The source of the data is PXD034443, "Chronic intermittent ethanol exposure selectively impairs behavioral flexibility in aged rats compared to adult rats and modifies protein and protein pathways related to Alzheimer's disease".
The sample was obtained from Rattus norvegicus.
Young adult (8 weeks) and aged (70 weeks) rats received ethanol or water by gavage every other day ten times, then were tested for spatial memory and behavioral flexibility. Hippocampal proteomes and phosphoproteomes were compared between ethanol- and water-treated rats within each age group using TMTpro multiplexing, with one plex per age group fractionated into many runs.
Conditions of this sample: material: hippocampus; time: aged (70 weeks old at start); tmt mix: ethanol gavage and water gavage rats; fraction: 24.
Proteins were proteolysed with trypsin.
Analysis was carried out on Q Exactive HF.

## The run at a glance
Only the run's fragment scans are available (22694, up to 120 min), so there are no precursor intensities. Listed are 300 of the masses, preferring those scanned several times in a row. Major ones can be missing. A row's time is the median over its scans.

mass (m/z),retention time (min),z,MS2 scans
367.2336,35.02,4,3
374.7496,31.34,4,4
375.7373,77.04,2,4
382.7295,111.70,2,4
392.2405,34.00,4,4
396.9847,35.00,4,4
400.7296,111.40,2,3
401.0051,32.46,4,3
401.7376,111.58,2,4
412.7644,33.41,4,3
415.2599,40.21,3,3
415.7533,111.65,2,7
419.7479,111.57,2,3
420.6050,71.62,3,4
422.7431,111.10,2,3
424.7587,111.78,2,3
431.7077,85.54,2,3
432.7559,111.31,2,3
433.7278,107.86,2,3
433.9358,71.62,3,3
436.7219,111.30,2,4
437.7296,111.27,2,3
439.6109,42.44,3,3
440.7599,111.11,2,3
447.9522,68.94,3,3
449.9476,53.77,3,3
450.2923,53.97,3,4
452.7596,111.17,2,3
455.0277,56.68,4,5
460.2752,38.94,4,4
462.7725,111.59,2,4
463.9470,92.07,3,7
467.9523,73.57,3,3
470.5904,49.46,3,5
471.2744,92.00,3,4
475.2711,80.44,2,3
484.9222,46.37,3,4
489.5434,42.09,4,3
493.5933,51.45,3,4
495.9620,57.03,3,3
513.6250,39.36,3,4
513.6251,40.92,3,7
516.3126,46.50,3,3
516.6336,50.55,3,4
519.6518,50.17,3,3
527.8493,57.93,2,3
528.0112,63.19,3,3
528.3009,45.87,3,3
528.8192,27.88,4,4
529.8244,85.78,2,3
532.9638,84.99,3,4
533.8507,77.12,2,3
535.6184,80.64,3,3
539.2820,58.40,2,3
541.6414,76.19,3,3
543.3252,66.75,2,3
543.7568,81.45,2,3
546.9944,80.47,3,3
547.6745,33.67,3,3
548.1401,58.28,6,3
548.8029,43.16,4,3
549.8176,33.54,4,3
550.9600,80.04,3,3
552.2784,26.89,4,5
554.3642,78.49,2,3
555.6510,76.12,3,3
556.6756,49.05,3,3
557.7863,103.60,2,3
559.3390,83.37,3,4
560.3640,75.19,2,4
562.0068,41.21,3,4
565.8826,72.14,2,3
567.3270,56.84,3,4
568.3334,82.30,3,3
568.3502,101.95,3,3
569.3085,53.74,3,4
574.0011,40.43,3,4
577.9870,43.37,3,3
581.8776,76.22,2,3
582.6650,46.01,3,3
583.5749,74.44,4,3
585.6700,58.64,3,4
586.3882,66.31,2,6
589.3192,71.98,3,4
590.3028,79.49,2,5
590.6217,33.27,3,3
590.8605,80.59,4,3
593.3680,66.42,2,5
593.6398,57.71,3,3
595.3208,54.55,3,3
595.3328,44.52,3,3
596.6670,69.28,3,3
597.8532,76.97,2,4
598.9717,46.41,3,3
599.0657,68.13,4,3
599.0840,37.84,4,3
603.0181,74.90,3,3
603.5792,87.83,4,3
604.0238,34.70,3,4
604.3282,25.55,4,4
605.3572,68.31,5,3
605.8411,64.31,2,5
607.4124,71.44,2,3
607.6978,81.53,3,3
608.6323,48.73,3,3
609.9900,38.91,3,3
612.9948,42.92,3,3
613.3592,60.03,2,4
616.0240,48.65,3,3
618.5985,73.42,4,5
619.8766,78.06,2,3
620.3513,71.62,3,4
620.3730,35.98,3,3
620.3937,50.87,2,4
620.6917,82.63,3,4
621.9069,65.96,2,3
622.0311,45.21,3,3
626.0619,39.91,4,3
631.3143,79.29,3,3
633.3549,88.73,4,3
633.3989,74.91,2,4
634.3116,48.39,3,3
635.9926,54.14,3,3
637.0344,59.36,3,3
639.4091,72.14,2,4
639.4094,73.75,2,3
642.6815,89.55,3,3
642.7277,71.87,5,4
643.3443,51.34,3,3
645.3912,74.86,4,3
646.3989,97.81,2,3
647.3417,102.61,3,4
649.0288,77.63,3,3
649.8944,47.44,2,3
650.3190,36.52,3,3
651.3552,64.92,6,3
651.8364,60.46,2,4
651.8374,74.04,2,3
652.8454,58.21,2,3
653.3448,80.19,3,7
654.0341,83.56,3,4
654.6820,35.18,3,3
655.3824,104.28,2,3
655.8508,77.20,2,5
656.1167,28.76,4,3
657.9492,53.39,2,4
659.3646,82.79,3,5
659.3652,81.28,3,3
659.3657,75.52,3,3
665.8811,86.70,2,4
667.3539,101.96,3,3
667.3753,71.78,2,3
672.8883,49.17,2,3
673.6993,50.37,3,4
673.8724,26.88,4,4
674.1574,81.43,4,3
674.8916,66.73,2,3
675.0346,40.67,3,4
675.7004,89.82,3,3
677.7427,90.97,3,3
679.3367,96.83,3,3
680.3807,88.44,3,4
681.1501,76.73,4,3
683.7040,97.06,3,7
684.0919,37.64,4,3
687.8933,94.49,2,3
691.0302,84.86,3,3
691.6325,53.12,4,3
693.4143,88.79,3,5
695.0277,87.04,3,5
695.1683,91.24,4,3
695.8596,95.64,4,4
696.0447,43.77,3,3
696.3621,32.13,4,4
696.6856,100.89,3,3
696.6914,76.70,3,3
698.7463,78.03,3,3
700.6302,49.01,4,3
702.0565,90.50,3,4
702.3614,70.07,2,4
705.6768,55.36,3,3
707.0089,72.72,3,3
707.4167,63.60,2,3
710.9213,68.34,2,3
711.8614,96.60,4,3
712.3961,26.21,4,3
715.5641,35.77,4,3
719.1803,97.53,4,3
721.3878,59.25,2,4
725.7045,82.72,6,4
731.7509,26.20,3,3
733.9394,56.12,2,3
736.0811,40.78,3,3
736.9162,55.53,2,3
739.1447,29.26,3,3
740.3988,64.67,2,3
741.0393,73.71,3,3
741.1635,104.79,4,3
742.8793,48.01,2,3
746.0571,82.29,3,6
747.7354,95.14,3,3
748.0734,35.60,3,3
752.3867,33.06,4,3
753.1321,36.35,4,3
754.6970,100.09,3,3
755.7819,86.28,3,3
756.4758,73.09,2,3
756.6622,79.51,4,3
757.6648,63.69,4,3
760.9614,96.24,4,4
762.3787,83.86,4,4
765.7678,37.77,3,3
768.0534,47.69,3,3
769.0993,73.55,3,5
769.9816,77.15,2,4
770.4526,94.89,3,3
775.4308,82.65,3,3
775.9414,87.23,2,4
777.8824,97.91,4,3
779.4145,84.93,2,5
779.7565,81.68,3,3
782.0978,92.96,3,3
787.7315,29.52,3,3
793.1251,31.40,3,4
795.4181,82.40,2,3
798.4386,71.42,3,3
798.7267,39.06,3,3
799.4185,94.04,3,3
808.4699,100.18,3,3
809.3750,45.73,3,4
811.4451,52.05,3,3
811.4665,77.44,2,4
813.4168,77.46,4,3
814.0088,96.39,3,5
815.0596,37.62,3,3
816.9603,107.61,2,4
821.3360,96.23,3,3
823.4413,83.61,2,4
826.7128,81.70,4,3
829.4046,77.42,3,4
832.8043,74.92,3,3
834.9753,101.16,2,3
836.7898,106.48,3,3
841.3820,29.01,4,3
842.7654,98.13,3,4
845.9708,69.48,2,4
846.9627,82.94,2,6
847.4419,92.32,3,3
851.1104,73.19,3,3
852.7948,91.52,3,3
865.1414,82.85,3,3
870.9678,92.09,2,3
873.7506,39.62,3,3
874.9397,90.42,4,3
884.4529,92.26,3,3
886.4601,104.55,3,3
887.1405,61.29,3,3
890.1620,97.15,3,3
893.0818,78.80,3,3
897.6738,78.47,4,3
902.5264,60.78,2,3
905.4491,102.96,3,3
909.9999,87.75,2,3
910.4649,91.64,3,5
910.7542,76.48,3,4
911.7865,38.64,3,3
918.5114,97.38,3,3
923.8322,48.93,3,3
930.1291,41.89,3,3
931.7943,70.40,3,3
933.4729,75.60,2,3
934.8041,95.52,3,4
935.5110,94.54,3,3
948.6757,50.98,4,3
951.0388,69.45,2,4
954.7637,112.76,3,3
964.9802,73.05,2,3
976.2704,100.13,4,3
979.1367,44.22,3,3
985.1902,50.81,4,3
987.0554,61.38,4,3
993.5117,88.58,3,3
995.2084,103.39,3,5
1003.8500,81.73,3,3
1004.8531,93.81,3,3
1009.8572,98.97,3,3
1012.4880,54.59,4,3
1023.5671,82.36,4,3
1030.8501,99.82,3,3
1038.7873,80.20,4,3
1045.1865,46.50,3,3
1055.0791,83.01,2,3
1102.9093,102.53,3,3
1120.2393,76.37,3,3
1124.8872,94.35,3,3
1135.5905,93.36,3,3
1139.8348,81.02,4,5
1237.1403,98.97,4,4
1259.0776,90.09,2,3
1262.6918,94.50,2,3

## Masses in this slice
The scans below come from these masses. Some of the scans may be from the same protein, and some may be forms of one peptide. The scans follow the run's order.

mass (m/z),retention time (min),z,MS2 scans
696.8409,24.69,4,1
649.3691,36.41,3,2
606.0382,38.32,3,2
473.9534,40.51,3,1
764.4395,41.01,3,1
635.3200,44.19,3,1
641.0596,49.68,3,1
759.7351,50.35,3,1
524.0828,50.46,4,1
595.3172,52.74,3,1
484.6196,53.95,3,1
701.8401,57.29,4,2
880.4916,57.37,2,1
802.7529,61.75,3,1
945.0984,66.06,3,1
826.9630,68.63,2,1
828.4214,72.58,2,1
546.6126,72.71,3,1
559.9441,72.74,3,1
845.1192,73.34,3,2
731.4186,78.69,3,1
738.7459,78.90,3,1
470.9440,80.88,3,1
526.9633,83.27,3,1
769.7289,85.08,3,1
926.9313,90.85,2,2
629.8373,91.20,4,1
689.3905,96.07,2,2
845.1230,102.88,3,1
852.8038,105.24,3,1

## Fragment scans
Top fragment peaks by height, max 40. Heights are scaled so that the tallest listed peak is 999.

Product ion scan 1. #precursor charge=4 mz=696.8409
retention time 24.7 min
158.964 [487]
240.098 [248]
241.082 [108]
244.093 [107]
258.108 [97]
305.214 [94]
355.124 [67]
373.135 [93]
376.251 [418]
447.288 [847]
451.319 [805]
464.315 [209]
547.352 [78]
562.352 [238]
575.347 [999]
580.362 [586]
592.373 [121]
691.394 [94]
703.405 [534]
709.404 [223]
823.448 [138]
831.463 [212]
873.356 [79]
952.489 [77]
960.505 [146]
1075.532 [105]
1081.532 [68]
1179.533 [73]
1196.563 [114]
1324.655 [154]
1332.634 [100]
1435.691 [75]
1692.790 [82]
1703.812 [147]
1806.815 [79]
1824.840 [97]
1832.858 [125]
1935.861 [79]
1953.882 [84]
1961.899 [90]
Possible identities: {"AAQQQEDQEQK[+304.2071]DEENEEK[+304.2071]": "fairly confident, 90%"}
Fragment ions:
mz,ion
305.214,cleaved tag
355.124,internal QED-H2O
373.135,internal QED
451.319,y1
562.352,y2-H2O
580.362,y2
691.394,y3-H2O
709.404,y3
823.448,y4
952.489,y5
1081.532,y6
1179.533,y7-NH3
1196.563,y7
1703.812,b12
1832.858,b13
1961.899,b14

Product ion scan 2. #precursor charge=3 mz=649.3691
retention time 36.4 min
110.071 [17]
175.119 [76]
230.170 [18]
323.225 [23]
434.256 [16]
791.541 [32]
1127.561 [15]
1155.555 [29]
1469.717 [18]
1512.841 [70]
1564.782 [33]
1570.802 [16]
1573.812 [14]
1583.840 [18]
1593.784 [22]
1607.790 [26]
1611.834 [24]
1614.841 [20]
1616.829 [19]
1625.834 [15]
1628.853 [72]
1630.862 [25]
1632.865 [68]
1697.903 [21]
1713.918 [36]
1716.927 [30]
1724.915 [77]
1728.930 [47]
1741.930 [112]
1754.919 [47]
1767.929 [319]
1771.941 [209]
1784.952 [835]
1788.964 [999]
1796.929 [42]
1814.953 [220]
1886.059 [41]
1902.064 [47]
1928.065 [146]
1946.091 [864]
Possible identities: no peptide assigned

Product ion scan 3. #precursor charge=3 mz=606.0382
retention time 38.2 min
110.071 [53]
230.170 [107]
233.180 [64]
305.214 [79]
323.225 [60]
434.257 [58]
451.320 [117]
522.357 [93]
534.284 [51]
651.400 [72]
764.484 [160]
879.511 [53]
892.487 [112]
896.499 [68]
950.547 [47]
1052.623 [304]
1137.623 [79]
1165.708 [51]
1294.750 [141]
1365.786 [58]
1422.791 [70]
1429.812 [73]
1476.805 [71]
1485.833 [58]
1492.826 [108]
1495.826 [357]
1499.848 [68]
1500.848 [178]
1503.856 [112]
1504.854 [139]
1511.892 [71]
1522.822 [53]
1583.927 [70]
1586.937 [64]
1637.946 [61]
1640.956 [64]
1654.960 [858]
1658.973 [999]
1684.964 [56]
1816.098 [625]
Possible identities: {"[+304.2071]-EK[+304.2071]ADIEAK[+304.2071]": "confident, 99%"}
Fragment ions:
mz,ion
305.214,cleaved tag
434.257,b1
451.320,y1
522.357,y2
651.400,y3
764.484,y4
879.511,y5
950.547,y6
1052.623,b4
1165.708,b5
1294.750,b6
1365.786,b7
1816.098,precursor

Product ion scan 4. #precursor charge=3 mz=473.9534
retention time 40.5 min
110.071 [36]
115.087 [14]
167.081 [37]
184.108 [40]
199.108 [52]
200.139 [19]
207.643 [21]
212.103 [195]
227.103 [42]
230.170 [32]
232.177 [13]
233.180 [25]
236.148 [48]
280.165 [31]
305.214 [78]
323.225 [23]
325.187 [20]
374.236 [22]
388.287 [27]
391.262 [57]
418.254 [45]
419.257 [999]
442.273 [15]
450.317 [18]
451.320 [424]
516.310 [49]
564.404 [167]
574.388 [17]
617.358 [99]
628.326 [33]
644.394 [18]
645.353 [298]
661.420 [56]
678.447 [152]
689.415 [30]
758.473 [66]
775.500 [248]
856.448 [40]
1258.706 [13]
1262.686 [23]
Possible identities: {"[+304.2071]-NPEPNIK[+304.2071]": "confident, 99%"}
Fragment ions:
mz,ion
184.108,internal PN-CO
199.108,internal PE-CO
212.103,internal PN
227.103,internal PE
305.214,cleaved tag
325.187,internal PNI
391.262,a1
419.257,b1
451.320,y1
516.310,b2
564.404,y2
617.358,a3
628.326,b3-NH3
645.353,b3
661.420,y3-NH3
678.447,y3
758.473,y4-NH3
775.500,y4
856.448,b5

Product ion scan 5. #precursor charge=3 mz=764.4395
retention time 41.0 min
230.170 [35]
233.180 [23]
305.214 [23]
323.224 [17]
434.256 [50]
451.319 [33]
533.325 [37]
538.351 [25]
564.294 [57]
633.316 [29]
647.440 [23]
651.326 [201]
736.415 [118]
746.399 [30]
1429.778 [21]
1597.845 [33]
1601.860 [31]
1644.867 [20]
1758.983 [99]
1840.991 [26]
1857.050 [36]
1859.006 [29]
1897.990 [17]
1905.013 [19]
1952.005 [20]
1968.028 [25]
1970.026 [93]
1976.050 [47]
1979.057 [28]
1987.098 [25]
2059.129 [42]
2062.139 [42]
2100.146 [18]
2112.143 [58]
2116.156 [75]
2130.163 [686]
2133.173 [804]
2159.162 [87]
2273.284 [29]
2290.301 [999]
Possible identities: {"[+304.2071]-EVPSK[+304.2071]EEQSPVK[+304.2071] plus a sodium ion in place of a proton (+21.982 Da), site not determined": "tentative, 40%"}
Fragment ions:
mz,ion
305.214,cleaved tag
434.256,b1
451.319,y1
533.325,b2
647.440,y3
1429.778,b7
1644.867,b9
1758.983,y10
1840.991,b11

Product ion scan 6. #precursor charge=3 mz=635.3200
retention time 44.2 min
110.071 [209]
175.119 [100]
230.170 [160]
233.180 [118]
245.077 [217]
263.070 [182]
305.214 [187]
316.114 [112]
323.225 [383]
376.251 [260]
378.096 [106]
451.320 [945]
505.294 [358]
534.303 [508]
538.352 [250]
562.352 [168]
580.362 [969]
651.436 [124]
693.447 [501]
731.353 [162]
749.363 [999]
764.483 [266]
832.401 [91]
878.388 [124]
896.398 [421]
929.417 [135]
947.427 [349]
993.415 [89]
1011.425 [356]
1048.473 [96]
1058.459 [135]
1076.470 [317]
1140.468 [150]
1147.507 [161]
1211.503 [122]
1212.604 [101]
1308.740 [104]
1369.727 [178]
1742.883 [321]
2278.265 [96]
Possible identities: {"[+304.2071]-AEEDM[+15.9949]DEALEK[+304.2071]": "confident, 99%"}
Fragment ions:
mz,ion
245.077,internal ED
263.070,internal DM[+15.9949]
305.214,cleaved tag
316.114,internal DEA
376.251,b1
378.096,internal DM[+15.9949]D
451.320,y1
505.294,b2
562.352,y2-H2O
580.362,y2
693.447,y3
731.353,b4-H2O
749.363,b4
764.483,y4
832.401,b5-CH4SO
878.388,b5-H2O
896.398,b5
947.427,b6-CH4SO
993.415,b6-H2O
1011.425,b6
1076.470,b7-CH4SO
1140.468,b7
1147.507,b8-CH4SO
1211.503,b8

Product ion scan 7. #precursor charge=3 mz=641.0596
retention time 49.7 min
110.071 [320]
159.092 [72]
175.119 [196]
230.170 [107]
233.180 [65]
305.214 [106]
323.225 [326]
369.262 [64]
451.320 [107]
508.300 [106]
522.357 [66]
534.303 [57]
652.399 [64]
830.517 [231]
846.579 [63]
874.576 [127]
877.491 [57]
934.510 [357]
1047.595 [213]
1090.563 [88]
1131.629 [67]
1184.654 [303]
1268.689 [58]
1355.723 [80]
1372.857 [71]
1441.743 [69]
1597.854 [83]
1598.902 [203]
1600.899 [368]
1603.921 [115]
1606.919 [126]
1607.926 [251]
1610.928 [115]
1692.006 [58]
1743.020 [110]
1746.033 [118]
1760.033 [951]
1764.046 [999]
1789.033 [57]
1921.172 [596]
Possible identities: {"[+304.2071]-K[+304.2071]HLGTLNFGGIR": "confident, 99%"}
Fragment ions:
mz,ion
110.071,immonium H
175.119,y1
305.214,cleaved tag
369.262,b1++
846.579,a2
874.576,b2
877.491,y8
934.510,y9
1047.595,y10
1184.654,y11
1372.857,b7
1921.172,precursor

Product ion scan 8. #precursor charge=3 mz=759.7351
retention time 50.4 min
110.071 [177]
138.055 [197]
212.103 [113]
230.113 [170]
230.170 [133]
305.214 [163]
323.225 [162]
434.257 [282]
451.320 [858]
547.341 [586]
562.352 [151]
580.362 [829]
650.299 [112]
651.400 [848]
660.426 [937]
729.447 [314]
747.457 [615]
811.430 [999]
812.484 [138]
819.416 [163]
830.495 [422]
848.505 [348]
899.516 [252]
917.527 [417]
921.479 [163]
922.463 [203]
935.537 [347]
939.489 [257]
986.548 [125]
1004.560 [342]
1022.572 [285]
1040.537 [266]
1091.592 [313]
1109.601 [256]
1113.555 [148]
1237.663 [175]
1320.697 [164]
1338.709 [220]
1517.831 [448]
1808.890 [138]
Possible identities: {"[+304.2071]-ELLSTSSSQTQC[+57.0215]AEK[+304.2071]": "confident, 99%"}
Fragment ions:
mz,ion
212.103,internal QT-H2O
230.113,internal QT
305.214,cleaved tag
434.257,b1
451.320,y1
547.341,b2
562.352,y2-H2O
580.362,y2
651.400,y3
660.426,b3
729.447,b4-H2O
747.457,b4
811.430,y4
830.495,b5-H2O
848.505,b5
917.527,b6-H2O
921.479,y5-H2O
935.537,b6
939.489,y5
1004.560,b7-H2O
1022.572,b7
1040.537,y6
1091.592,b8-H2O
1109.601,b8
1237.663,b9
1320.697,b10-H2O
1338.709,b10

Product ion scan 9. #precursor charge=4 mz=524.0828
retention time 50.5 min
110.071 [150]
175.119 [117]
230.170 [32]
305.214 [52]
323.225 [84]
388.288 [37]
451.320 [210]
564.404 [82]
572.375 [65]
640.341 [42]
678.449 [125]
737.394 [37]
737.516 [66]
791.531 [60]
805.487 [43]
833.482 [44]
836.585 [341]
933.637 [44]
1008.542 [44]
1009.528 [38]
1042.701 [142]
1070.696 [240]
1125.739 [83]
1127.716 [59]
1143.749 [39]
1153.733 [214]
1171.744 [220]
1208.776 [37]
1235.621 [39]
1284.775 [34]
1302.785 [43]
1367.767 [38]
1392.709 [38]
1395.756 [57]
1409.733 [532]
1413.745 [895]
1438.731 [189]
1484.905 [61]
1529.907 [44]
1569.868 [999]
Possible identities: {"[+304.2071]-K[+304.2071]VPHTMLNLK[+304.2071]": "confident, 99%"}
Fragment ions:
mz,ion
110.071,immonium H
305.214,cleaved tag
451.320,y1
564.404,y2
678.449,y3
737.516,b1
791.531,y4
836.585,b2
933.637,b3
1042.701,a4
1070.696,b4
1143.749,a5
1153.733,b5-H2O
1171.744,b5
1284.775,b6-H2O
1302.785,b6
1529.907,b8

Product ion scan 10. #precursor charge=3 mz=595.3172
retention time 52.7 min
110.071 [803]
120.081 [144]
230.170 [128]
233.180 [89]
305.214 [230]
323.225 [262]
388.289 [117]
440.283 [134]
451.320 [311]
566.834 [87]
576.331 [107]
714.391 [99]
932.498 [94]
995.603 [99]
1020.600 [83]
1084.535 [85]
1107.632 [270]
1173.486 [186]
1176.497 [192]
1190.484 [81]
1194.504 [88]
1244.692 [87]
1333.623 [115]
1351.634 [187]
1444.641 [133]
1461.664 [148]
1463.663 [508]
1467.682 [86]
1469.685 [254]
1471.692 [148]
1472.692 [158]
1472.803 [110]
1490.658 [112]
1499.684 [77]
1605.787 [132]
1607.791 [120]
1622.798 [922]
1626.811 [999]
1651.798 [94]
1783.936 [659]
Possible identities: not identified

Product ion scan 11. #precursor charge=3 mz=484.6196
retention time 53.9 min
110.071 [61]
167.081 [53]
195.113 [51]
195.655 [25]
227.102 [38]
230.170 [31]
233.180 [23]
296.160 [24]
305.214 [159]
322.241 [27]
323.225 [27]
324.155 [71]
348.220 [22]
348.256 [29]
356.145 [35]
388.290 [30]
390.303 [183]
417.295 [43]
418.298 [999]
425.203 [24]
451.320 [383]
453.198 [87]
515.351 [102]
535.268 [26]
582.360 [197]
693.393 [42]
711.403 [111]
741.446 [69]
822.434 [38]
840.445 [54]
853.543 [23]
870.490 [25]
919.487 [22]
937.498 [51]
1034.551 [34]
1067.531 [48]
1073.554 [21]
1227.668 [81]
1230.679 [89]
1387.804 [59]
Possible identities: {"[+304.2071]-IPPEEMK[+304.2071]": "confident, 99%"}
Fragment ions:
mz,ion
195.113,internal PP
227.102,internal PE
305.214,cleaved tag
324.155,internal PPE
356.145,internal PEE
390.303,a1
418.298,b1
451.320,y1
453.198,internal PPEE
515.351,b2
582.360,y2
693.393,y3-H2O
711.403,y3
741.446,b4
822.434,y4-H2O
840.445,y4
870.490,b5
919.487,y5-H2O
937.498,y5
1034.551,y6

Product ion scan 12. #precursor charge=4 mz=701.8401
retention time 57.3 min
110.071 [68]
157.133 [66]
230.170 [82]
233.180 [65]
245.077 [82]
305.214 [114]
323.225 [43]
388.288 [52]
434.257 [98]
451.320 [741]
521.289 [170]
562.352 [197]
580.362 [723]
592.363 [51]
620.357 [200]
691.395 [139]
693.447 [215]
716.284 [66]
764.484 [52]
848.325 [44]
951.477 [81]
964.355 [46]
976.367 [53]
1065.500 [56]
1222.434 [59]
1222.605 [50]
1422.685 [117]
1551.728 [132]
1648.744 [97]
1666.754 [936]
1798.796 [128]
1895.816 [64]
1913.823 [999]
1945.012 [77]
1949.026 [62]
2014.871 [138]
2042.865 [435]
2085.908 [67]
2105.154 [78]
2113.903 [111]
Compared with scan 6, this peptide measures about 900.39 Da heavier. The peaks in common include scan 6's y1, y2, y3 and y4.
Possible identities: {"[+304.2071]-ESVASGDDRAEEDMDEALEK[+304.2071]": "fairly confident, 90%"}
Fragment ions:
mz,ion
305.214,cleaved tag
434.257,b1
451.320,y1
521.289,b2
562.352,y2-H2O
580.362,y2
592.363,a3
620.357,b3
691.395,b4
693.447,y3
764.484,y4
1065.500,b8

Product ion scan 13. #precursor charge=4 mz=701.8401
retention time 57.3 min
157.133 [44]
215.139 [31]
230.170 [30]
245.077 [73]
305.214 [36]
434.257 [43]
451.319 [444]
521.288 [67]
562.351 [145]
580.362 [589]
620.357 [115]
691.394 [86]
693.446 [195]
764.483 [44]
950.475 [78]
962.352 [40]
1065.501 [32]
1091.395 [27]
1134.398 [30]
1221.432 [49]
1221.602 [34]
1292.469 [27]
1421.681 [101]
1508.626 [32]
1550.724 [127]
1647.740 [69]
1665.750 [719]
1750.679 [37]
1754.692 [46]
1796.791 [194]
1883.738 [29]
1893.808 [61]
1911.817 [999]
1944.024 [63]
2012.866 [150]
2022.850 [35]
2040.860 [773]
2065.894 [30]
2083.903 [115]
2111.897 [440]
The same precursor as scan 12 and at about the same time. Recurring here: that scan's b2, b3, b4, b8, y1, y2, y3 and y4.
Possible identities: {"[+304.2071]-ESVASGDDRAEEDMDEALEK[+304.2071]": "confident, 99%"}
Fragment ions:
mz,ion
245.077,internal ED
305.214,cleaved tag
434.257,b1
451.319,y1
521.288,b2
562.351,y2-H2O
580.362,y2
620.357,b3
691.394,b4
693.446,y3
764.483,y4
950.475,b7
1065.501,b8
1221.602,b9
1421.681,b11
1550.724,b12
1647.740,b13-H2O
1665.750,b13
1796.791,b14
1893.808,b15-H2O
1911.817,b15
2012.866,a16
2022.850,b16-H2O
2040.860,b16
2083.903,a17
2111.897,b17

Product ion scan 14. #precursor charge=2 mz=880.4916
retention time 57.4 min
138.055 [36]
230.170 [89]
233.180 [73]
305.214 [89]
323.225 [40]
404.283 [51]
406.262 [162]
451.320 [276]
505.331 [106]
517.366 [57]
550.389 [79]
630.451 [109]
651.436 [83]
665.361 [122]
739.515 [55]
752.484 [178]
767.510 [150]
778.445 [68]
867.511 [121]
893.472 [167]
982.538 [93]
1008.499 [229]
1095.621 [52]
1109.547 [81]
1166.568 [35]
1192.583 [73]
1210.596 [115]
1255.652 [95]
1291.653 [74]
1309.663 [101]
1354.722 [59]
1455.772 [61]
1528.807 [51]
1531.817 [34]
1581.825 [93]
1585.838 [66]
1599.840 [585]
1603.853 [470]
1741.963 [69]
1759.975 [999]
Possible identities: {"[+304.2071]-TVC[+57.0215]LDDTTVK[+304.2071]": "confident, 99%"}
Fragment ions:
mz,ion
305.214,cleaved tag
406.262,b1
451.320,y1
505.331,b2
550.389,y2
651.436,y3
665.361,b3
752.484,y4
778.445,b4
867.511,y5
893.472,b5
982.538,y6
1008.499,b6
1095.621,y7
1109.547,b7
1192.583,b8-H2O
1210.596,b8
1255.652,y8
1291.653,b9-H2O
1309.663,b9
1354.722,y9
1759.975,precursor

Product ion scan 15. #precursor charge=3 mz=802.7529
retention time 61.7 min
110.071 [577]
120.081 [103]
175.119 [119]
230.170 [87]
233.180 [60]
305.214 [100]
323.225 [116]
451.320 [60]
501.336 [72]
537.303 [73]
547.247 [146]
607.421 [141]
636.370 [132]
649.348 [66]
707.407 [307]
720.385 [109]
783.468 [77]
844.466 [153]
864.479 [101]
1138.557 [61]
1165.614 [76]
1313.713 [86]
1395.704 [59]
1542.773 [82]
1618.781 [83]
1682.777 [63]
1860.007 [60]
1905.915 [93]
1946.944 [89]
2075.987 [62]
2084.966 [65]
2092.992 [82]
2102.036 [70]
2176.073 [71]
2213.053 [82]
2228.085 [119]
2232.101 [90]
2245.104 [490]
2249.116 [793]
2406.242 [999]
Possible identities: {"[+304.2071]-PVSFEFTEAK[+304.2071]DENER": "fairly confident, 90%"}
Fragment ions:
mz,ion
120.081,immonium F
175.119,y1
305.214,cleaved tag
501.336,b2
547.247,y4
864.479,b5
1165.614,y7
1395.704,y9
1542.773,y10
1860.007,b11
1905.915,y13
2406.242,precursor

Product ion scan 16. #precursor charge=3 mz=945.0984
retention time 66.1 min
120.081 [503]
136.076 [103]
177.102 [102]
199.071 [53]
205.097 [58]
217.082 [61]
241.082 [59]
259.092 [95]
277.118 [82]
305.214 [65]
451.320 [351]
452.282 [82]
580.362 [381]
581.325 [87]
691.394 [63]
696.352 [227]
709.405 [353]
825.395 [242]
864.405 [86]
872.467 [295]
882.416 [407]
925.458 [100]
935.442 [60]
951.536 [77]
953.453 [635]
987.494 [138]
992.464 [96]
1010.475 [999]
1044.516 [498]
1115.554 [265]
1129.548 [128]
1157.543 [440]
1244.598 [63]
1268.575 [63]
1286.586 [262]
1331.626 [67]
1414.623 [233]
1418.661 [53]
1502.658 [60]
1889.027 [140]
Possible identities: {"[+304.2071]-FEDEGAGFEESSEAGDYEEK[+304.2071]": "confident, 99%"}
Fragment ions:
mz,ion
120.081,immonium F
136.076,immonium Y
177.102,internal GF-CO
199.071,internal ES-H2O
205.097,internal GF
217.082,internal ES
241.082,internal EE-H2O
259.092,internal EE
277.118,internal FE
305.214,cleaved tag
451.320,y1
452.282,b1
580.362,y2
581.325,b2
691.394,y3-H2O
696.352,b3
709.405,y3
825.395,b4
864.405,b5-H2O
872.467,y4
882.416,b5
925.458,a6
935.442,b6-H2O
953.453,b6
987.494,y5
992.464,b7-H2O
1010.475,b7
1044.516,y6
1115.554,y7
1129.548,a8
1157.543,b8
1244.598,y8
1268.575,b9-H2O
1286.586,b9
1331.626,y9
1418.661,y10
1502.658,b11

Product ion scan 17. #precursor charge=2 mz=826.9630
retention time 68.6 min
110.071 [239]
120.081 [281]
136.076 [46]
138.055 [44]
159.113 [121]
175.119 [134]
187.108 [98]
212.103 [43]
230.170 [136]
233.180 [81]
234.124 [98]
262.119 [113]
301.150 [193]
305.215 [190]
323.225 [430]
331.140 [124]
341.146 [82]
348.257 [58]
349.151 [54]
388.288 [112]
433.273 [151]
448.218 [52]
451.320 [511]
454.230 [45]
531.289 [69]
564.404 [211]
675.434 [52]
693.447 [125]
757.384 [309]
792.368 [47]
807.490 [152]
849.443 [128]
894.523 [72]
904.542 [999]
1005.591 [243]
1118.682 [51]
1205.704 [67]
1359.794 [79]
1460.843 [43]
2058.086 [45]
Possible identities: {"SVNFSLTPNEIK[+304.2071]": "confident, 99%"}
Fragment ions:
mz,ion
120.081,immonium F
159.113,a2
187.108,b2
212.103,internal PN
234.124,internal NF-CO
262.119,internal NF
301.150,b3
305.215,cleaved tag
331.140,internal NFS-H2O
341.146,internal PNE
349.151,internal NFS
448.218,b4
451.320,y1
454.230,internal PNEI
564.404,y2
675.434,y3-H2O
693.447,y3
807.490,y4
904.542,y5
1005.591,y6
1118.682,y7
1205.704,y8

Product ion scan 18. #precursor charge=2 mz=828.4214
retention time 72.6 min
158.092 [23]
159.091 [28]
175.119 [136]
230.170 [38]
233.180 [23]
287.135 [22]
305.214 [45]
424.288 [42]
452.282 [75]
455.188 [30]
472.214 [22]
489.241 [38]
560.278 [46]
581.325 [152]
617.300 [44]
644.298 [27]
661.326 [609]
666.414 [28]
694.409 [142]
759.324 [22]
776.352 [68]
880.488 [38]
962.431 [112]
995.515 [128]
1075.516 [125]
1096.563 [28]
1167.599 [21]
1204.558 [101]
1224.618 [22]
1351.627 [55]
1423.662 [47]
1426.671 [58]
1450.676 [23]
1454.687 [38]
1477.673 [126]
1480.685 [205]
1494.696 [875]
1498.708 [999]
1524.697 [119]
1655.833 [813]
Possible identities: {"[+304.2071]-FEIWDTAGQER": "confident, 99%"}
Fragment ions:
mz,ion
158.092,y1-NH3
159.091,immonium W
175.119,y1
287.135,y2-NH3
305.214,cleaved tag
424.288,a1
452.282,b1
472.214,y4-NH3
489.241,y4
560.278,y5
581.325,b2
644.298,y6-NH3
661.326,y6
666.414,a3
694.409,b3
759.324,y7-NH3
776.352,y7
880.488,b4
962.431,y8
995.515,b5
1075.516,y9
1096.563,b6
1167.599,b7
1204.558,y10
1224.618,b8
1655.833,precursor

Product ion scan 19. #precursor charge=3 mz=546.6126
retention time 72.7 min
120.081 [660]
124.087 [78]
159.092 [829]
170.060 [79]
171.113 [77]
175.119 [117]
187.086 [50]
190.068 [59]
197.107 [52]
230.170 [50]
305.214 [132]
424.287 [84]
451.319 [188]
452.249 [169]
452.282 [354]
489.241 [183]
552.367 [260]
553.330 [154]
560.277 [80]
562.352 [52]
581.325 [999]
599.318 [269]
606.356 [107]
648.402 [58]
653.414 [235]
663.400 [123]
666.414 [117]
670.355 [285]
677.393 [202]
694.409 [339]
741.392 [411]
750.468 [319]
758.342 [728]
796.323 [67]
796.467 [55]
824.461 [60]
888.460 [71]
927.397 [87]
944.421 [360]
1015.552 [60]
Relative to scan 18, this peptide measures about 18.01 Da lighter. The peaks in common include that scan's b1, b2, b3, y1, y4 and y5. Shifted by that mass: scan 18's y7 to 758.342, y8 to 944.421.
Possible identities: {"[+304.2071]-FEIWDT[-18.0106]AGQER": "tentative, 55%", "[+304.2071]-FEIWD[-18.0106]TAGQER": "doubtful, 35%"}
Fragment ions, assuming the first:
mz,ion
120.081,immonium F
159.092,immonium W
175.119,y1
305.214,cleaved tag
424.287,a1
452.282,b1
489.241,y4
553.330,a2
560.277,y5
581.325,b2
666.414,a3
694.409,b3
758.342,y7
927.397,y8-NH3
944.421,y8

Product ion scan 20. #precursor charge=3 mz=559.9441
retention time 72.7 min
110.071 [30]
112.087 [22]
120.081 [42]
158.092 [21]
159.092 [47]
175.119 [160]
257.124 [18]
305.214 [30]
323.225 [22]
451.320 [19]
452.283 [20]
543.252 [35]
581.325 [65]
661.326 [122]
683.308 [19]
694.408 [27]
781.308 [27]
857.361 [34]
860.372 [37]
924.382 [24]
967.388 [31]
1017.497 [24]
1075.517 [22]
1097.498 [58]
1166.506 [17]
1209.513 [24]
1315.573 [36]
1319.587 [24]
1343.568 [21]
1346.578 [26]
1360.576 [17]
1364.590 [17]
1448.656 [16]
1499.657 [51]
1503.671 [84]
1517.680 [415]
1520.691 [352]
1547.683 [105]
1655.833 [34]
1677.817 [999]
Compared with scan 18, the neutral mass is about 21.98 Da heavier. Shared peaks include that scan's b1, b2, b3, y1 and y6. Moved by the same mass: that scan's b5 to 1017.497, y9 to 1097.498.
Possible identities: {"[+304.2071]-FEIWDTAGQER plus a sodium ion in place of a proton (+21.982 Da), site not determined": "fairly confident, 90%"}
Fragment ions:
mz,ion
112.087,immonium R-NH3
120.081,immonium F
158.092,y1-NH3
159.092,immonium W
175.119,y1
257.124,internal AGQ
305.214,cleaved tag
452.283,b1
543.252,y5-NH3
581.325,b2
661.326,y6
694.408,b3
781.308,y7-NH3
967.388,y8-NH3
1017.497,b5
1097.498,y9
1209.513,y10-NH3
1677.817,precursor

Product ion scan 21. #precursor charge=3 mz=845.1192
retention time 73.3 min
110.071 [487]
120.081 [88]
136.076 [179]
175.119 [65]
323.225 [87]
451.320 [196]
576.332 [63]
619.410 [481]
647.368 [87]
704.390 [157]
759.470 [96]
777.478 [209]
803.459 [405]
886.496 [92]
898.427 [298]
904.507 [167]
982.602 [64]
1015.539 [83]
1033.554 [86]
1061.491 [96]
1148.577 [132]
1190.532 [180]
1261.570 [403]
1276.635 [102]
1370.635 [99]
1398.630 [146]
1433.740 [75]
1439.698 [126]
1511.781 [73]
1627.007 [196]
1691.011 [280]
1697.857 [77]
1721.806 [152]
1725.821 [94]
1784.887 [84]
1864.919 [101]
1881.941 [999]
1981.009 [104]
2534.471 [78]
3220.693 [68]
Possible identities: {"[+304.2071]-AAEAGVTEDQYGFLGTPAK[+304.2071]": "confident, 99%"}
Fragment ions:
mz,ion
120.081,immonium F
136.076,immonium Y
451.320,y1
576.332,b3
619.410,y3
647.368,b4
704.390,b5
759.470,y5-H2O
777.478,y5
803.459,b6
886.496,b7-H2O
904.507,b7
1015.539,b8-H2O
1033.554,b8
1148.577,b9
1276.635,b10
1439.698,b11

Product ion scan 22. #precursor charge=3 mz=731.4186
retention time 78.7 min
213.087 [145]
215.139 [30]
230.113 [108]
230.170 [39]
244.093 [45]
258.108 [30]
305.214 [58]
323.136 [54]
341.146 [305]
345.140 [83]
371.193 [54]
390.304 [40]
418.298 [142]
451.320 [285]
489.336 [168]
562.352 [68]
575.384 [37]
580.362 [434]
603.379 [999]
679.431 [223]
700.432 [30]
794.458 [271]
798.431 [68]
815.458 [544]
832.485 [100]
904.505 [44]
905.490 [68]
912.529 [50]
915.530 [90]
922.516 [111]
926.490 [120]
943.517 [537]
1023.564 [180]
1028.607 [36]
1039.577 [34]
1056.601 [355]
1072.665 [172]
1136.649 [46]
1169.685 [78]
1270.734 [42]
Possible identities: {"[+304.2071]-IANPDQLLTQDVEK[+304.2071]": "confident, 99%"}
Fragment ions:
mz,ion
213.087,internal PD
215.139,internal LT
230.113,internal TQ
244.093,internal DQ
305.214,cleaved tag
341.146,internal PDQ
345.140,internal TQD
390.304,a1
418.298,b1
451.320,y1
489.336,b2
562.352,y2-H2O
575.384,a3
580.362,y2
603.379,b3
679.431,y3
700.432,b4
794.458,y4
798.431,b5-NH3
815.458,b5
904.505,y5-H2O
905.490,y5-NH3
922.516,y5
926.490,b6-NH3
943.517,b6
1023.564,y6
1028.607,a7
1039.577,b7-NH3
1056.601,b7
1136.649,y7
1169.685,b8
1270.734,b9

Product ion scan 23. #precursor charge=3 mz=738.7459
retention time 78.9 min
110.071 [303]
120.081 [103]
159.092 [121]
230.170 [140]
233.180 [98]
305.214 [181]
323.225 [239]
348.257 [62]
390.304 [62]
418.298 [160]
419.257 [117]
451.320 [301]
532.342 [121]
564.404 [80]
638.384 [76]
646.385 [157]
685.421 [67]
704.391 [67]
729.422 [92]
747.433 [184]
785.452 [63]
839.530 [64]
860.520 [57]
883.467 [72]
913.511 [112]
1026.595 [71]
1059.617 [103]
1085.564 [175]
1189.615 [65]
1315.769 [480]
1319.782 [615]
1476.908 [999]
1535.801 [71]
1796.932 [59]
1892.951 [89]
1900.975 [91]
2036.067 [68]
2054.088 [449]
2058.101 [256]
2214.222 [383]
Possible identities: none found

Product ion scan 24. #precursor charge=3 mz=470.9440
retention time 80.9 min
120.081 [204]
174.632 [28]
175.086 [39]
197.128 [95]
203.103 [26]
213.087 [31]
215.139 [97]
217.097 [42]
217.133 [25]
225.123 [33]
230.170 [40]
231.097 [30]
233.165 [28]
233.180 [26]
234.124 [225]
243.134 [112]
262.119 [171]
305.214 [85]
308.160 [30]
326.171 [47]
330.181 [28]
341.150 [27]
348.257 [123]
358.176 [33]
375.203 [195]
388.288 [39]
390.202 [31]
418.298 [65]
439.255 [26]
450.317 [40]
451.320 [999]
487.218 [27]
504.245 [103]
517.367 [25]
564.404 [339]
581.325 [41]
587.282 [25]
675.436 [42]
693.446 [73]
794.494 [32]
Possible identities: {"NFLELTELK[+304.2071]": "confident, 99%"}
Fragment ions:
mz,ion
120.081,immonium F
197.128,internal LT-H2O
203.103,internal TE-CO
213.087,internal TE-H2O
215.139,internal LT
225.123,internal LE-H2O
231.097,internal TE
234.124,a2
243.134,internal LE
262.119,b2
305.214,cleaved tag
358.176,b3-NH3
375.203,b3
390.202,internal FLE
451.320,y1
487.218,b4-NH3
504.245,b4
564.404,y2
675.436,y3-H2O
693.446,y3
794.494,y4

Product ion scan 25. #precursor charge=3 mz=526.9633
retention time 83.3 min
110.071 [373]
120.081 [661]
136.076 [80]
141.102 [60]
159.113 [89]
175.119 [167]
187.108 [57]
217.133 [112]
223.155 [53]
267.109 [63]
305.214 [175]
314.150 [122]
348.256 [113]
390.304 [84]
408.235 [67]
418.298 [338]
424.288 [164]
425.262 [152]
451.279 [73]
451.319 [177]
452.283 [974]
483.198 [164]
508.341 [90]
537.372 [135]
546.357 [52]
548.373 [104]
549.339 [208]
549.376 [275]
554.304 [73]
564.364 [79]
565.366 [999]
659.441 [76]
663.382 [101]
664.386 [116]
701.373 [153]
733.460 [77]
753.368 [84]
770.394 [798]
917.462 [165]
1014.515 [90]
Possible identities: {"[+304.2071]-FLPFS[-18.0106]FEHIR": "fairly confident, 90%"}
Fragment ions:
mz,ion
110.071,immonium H
120.081,immonium F
175.119,y1
267.109,internal EH
305.214,cleaved tag
314.150,internal PFS[-18.0106]
408.235,y3-NH3
424.288,a1
425.262,y3
452.283,b1
483.198,internal S[-18.0106]FEH
537.372,a2
554.304,y4
565.366,b2
701.373,y5
753.368,y6-NH3
770.394,y6
917.462,y7
1014.515,y8

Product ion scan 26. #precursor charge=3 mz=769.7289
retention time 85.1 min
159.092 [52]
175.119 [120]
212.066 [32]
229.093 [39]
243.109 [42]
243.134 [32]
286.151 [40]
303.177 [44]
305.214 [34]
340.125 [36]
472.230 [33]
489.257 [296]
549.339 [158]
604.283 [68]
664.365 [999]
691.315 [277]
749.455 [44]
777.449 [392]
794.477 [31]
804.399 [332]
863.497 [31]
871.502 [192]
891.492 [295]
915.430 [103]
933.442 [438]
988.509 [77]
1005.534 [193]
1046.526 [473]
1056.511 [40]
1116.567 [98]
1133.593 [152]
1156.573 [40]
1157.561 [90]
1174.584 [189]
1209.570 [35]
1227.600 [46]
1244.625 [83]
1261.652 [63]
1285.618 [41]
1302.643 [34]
Possible identities: {"[+304.2071]-MLDINNQQLELSDWQR": "confident, 99%"}
Fragment ions:
mz,ion
159.092,immonium W
175.119,y1
229.093,internal NN
243.109,internal NQ
243.134,internal LE
286.151,y2-NH3
303.177,y2
305.214,cleaved tag
472.230,y3-NH3
489.257,y3
549.339,b2
604.283,y4
664.365,b3
691.315,y5
749.455,a4
777.449,b4
804.399,y6
863.497,a5
891.492,b5
915.430,y7-H2O
933.442,y7
988.509,b6-NH3
1005.534,b6
1046.526,y8
1116.567,b7-NH3
1133.593,b7
1156.573,y9-H2O
1157.561,y9-NH3
1174.584,y9
1244.625,b8-NH3
1261.652,b8
1285.618,y10-NH3
1302.643,y10

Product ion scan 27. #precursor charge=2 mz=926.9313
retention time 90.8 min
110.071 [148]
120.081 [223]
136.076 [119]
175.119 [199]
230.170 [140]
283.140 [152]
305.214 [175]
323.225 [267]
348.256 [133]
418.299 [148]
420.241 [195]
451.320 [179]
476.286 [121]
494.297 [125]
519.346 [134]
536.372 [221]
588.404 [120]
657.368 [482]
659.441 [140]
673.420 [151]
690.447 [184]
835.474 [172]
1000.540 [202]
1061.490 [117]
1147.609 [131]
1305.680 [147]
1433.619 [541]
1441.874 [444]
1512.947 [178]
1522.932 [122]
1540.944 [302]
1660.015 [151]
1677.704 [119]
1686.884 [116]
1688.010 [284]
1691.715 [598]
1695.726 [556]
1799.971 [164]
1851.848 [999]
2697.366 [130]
Possible identities: {"[+304.2071]-N[+0.9840]ENEMFSMVFSGR": "tentative, 40%"}
Fragment ions:
mz,ion
120.081,immonium F
175.119,y1
305.214,cleaved tag
420.241,b1
1061.490,y9
1433.619,y12

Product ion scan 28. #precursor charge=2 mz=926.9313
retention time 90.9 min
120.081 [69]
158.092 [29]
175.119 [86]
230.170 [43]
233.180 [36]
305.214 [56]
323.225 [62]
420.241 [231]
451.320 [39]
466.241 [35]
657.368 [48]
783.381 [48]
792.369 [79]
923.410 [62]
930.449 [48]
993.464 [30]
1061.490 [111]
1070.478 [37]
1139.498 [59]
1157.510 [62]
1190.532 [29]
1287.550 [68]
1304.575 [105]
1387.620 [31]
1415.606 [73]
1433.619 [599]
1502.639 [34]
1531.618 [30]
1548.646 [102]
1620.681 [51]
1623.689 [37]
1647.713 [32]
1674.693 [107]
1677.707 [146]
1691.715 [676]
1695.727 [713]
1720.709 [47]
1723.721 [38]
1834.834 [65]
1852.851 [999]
Possible identities: {"[+304.2071]-N[+0.9840]ENEMFSMVFSGR": "confident, 99%"}
Fragment ions:
mz,ion
120.081,immonium F
158.092,y1-NH3
175.119,y1
305.214,cleaved tag
420.241,b1
466.241,y4
783.381,y7
792.369,b4
923.410,b5
930.449,y8
1061.490,y9
1070.478,b6
1139.498,b7-H2O
1157.510,b7
1190.532,y10
1287.550,y11-NH3
1304.575,y11
1387.620,b9
1415.606,y12-H2O
1433.619,y12
1852.851,precursor

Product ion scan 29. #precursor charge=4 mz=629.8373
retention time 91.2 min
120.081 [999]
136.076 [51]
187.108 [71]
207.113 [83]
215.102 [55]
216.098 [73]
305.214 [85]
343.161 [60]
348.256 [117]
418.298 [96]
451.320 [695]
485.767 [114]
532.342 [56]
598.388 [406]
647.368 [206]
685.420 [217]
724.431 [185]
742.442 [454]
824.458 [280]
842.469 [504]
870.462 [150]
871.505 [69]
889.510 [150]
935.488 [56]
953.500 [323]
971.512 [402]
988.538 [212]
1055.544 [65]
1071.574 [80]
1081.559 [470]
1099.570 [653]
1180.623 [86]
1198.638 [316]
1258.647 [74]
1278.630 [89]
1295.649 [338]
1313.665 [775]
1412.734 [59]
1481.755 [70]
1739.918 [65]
Possible identities: {"[+304.2071]-LGGDGSPT[-18.0106]QVDVSQFGSFK[+304.2071]": "tentative, 50%", "[+304.2071]-LGGDGS[-18.0106]PTQVDVSQFGSFK[+304.2071]": "tentative, 40%"}
Fragment ions, assuming the first:
mz,ion
120.081,immonium F
187.108,internal VS
215.102,internal VD
216.098,internal SQ
305.214,cleaved tag
343.161,internal QVD
418.298,b1
451.320,y1
532.342,b3
598.388,y2
647.368,b4
685.420,y3
724.431,y4-H2O
742.442,y4
870.462,b7-H2O
871.505,y5-H2O
889.510,y5
935.488,y15++
953.500,b8-H2O
971.512,b8
1071.574,a9
1081.559,b9-H2O
1099.570,b9
1180.623,b10-H2O
1198.638,b10
1295.649,b11-H2O
1313.665,b11
1412.734,b12
1481.755,b13-H2O

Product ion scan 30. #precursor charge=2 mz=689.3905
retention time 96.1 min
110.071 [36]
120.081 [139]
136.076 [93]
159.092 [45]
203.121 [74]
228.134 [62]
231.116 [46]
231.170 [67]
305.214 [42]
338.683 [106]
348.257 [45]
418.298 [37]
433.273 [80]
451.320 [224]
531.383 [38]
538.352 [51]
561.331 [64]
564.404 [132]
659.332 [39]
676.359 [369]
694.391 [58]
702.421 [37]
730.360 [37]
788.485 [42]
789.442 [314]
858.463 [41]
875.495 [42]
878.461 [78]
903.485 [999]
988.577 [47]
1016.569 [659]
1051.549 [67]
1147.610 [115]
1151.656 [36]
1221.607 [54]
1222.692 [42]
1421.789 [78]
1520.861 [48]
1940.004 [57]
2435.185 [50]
Possible identities: {"[+304.2071]-QQDLNIMVL": "confident, 99%"}
Fragment ions:
mz,ion
203.121,internal MV-CO
228.134,internal LN
231.116,internal MV
231.170,y2
305.214,cleaved tag
433.273,b1
561.331,b2
659.332,b3-NH3
676.359,b3
702.421,y6
789.442,b4
875.495,a5
903.485,b5
988.577,a6
1016.569,b6
1147.610,b7

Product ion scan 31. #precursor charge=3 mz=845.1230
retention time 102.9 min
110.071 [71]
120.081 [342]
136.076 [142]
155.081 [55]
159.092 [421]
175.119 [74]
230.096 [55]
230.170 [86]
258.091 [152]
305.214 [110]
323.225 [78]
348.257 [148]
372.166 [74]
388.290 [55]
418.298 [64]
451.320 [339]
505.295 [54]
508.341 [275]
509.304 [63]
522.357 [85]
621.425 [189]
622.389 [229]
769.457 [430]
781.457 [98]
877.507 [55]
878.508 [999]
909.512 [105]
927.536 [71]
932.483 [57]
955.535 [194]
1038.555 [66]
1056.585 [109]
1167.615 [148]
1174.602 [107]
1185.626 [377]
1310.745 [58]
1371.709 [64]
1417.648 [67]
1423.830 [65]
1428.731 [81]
Possible identities: {"[+304.2071]-GFLFWTEWGQVPC[+57.0215]IGK[+304.2071]": "confident, 99%"}
Fragment ions:
mz,ion
120.081,immonium F
159.092,immonium W
230.096,internal PC[+57.0215]-CO
258.091,internal PC[+57.0215]
305.214,cleaved tag
372.166,internal WGQ
451.320,y1
508.341,y2
509.304,b2
621.425,y3
622.389,b3
769.457,b4
781.457,y4
878.508,y5
927.536,a5
955.535,b5
1056.585,b6
1167.615,b7-H2O
1185.626,b7
1371.709,b8
1428.731,b9

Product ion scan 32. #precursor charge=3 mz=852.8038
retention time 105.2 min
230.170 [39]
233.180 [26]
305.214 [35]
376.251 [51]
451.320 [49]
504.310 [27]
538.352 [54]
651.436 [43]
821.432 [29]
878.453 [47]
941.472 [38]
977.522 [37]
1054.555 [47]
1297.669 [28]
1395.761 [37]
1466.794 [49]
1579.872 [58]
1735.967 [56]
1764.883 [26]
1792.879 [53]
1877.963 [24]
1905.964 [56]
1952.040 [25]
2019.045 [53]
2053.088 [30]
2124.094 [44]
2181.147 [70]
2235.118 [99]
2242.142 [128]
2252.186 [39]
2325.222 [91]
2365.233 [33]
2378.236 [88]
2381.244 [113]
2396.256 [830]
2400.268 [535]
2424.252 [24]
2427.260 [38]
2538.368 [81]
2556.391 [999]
Possible identities: unidentified

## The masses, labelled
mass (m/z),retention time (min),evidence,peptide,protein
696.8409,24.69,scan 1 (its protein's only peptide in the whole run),AAQQQEDQEQK[+304.2071]DEENEEK[+304.2071],Igbp1 (rests on one peptide)
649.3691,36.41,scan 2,not assigned,-
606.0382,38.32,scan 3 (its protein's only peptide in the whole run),[+304.2071]-EK[+304.2071]ADIEAK[+304.2071],Fchsd2 (rests on one peptide)
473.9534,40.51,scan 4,[+304.2071]-NPEPNIK[+304.2071],Map1b
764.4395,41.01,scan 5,[+304.2071]-EVPSK[+304.2071]EEQSPVK[+304.2071] + a sodium ion in place of a proton (+21.982 Da) (site open) (only a guess),"Map1b, if the peptide is right"
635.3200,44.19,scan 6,[+304.2071]-AEEDM[+15.9949]DEALEK[+304.2071],Map1b
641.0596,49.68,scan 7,[+304.2071]-K[+304.2071]HLGTLNFGGIR,Atp6v0a1
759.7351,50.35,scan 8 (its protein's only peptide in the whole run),[+304.2071]-ELLSTSSSQTQC[+57.0215]AEK[+304.2071],Wdr91 (rests on one peptide)
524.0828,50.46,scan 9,[+304.2071]-K[+304.2071]VPHTMLNLK[+304.2071],Agrn
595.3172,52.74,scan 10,not assigned,-
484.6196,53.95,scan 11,[+304.2071]-IPPEEMK[+304.2071],Dync1li1
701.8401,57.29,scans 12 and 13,[+304.2071]-ESVASGDDRAEEDMDEALEK[+304.2071],Map1b
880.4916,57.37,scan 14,[+304.2071]-TVC[+57.0215]LDDTTVK[+304.2071],Rab5a
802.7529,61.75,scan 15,[+304.2071]-PVSFEFTEAK[+304.2071]DENER,Map1b
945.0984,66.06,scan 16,[+304.2071]-FEDEGAGFEESSEAGDYEEK[+304.2071],Map1b
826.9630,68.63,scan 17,SVNFSLTPNEIK[+304.2071],Map1b
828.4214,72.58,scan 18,[+304.2071]-FEIWDTAGQER,Rab5a
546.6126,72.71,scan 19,[+304.2071]-FEIWDT[-18.0106]AGQER (site uncertain),Rab5a
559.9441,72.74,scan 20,[+304.2071]-FEIWDTAGQER with a sodium ion in place of a proton (+21.982 Da) (unlocalised),Rab5a
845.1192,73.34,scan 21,[+304.2071]-AAEAGVTEDQYGFLGTPAK[+304.2071],Map1b
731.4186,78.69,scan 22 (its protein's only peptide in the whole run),[+304.2071]-IANPDQLLTQDVEK[+304.2071],Abcd3 (rests on one peptide)
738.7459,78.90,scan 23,not assigned,-
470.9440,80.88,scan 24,NFLELTELK[+304.2071],Atp6v0a1
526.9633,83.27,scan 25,[+304.2071]-FLPFS[-18.0106]FEHIR,Atp6v0a1
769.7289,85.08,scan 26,[+304.2071]-MLDINNQQLELSDWQR,Agrn
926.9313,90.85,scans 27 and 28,[+304.2071]-N[+0.9840]ENEMFSMVFSGR,Atp6v0a1
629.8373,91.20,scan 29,[+304.2071]-LGGDGSPT[-18.0106]QVDVSQFGSFK[+304.2071] (site uncertain),Map1b
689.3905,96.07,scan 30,[+304.2071]-QQDLNIMVL,Map1b
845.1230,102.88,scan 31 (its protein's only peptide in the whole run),[+304.2071]-GFLFWTEWGQVPC[+57.0215]IGK[+304.2071],Lrp1b (rests on one peptide)
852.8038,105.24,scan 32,not assigned,-

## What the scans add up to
- Scans 4, 6, 12, 13, 15, 16, 17, 21, 29 and 30: 9 peptides of Microtubule-associated protein 1B (Map1b, P15205). These scans cover residues 367-373, 919-938, 984-1003, 1046-1064, 1268-1279, 1353-1367, 1489-1507 and 2433-2441 of its 2461 residues. Scan 5 may belong here too.
- Scans 7, 24, 25 and 28: 4 peptides of V-type proton ATPase 116 kDa subunit a 1 (Atp6v0a1, P25286). These scans cover residues 121-129, 435-447, 667-678 and 823-832 of its 838 residues. Scan 27 may belong here too.
- Scans 9 and 26: 2 peptides of Agrin (Agrn, P25304). These scans cover residues 1413-1428 and 1646-1655 of its 1959 residues.
- Scans 14, 18, 19 and 20: 2 peptides of Ras-related protein Rab-5A (Rab5a, M0RC99). These scans cover residues 61-81 of its 215 residues.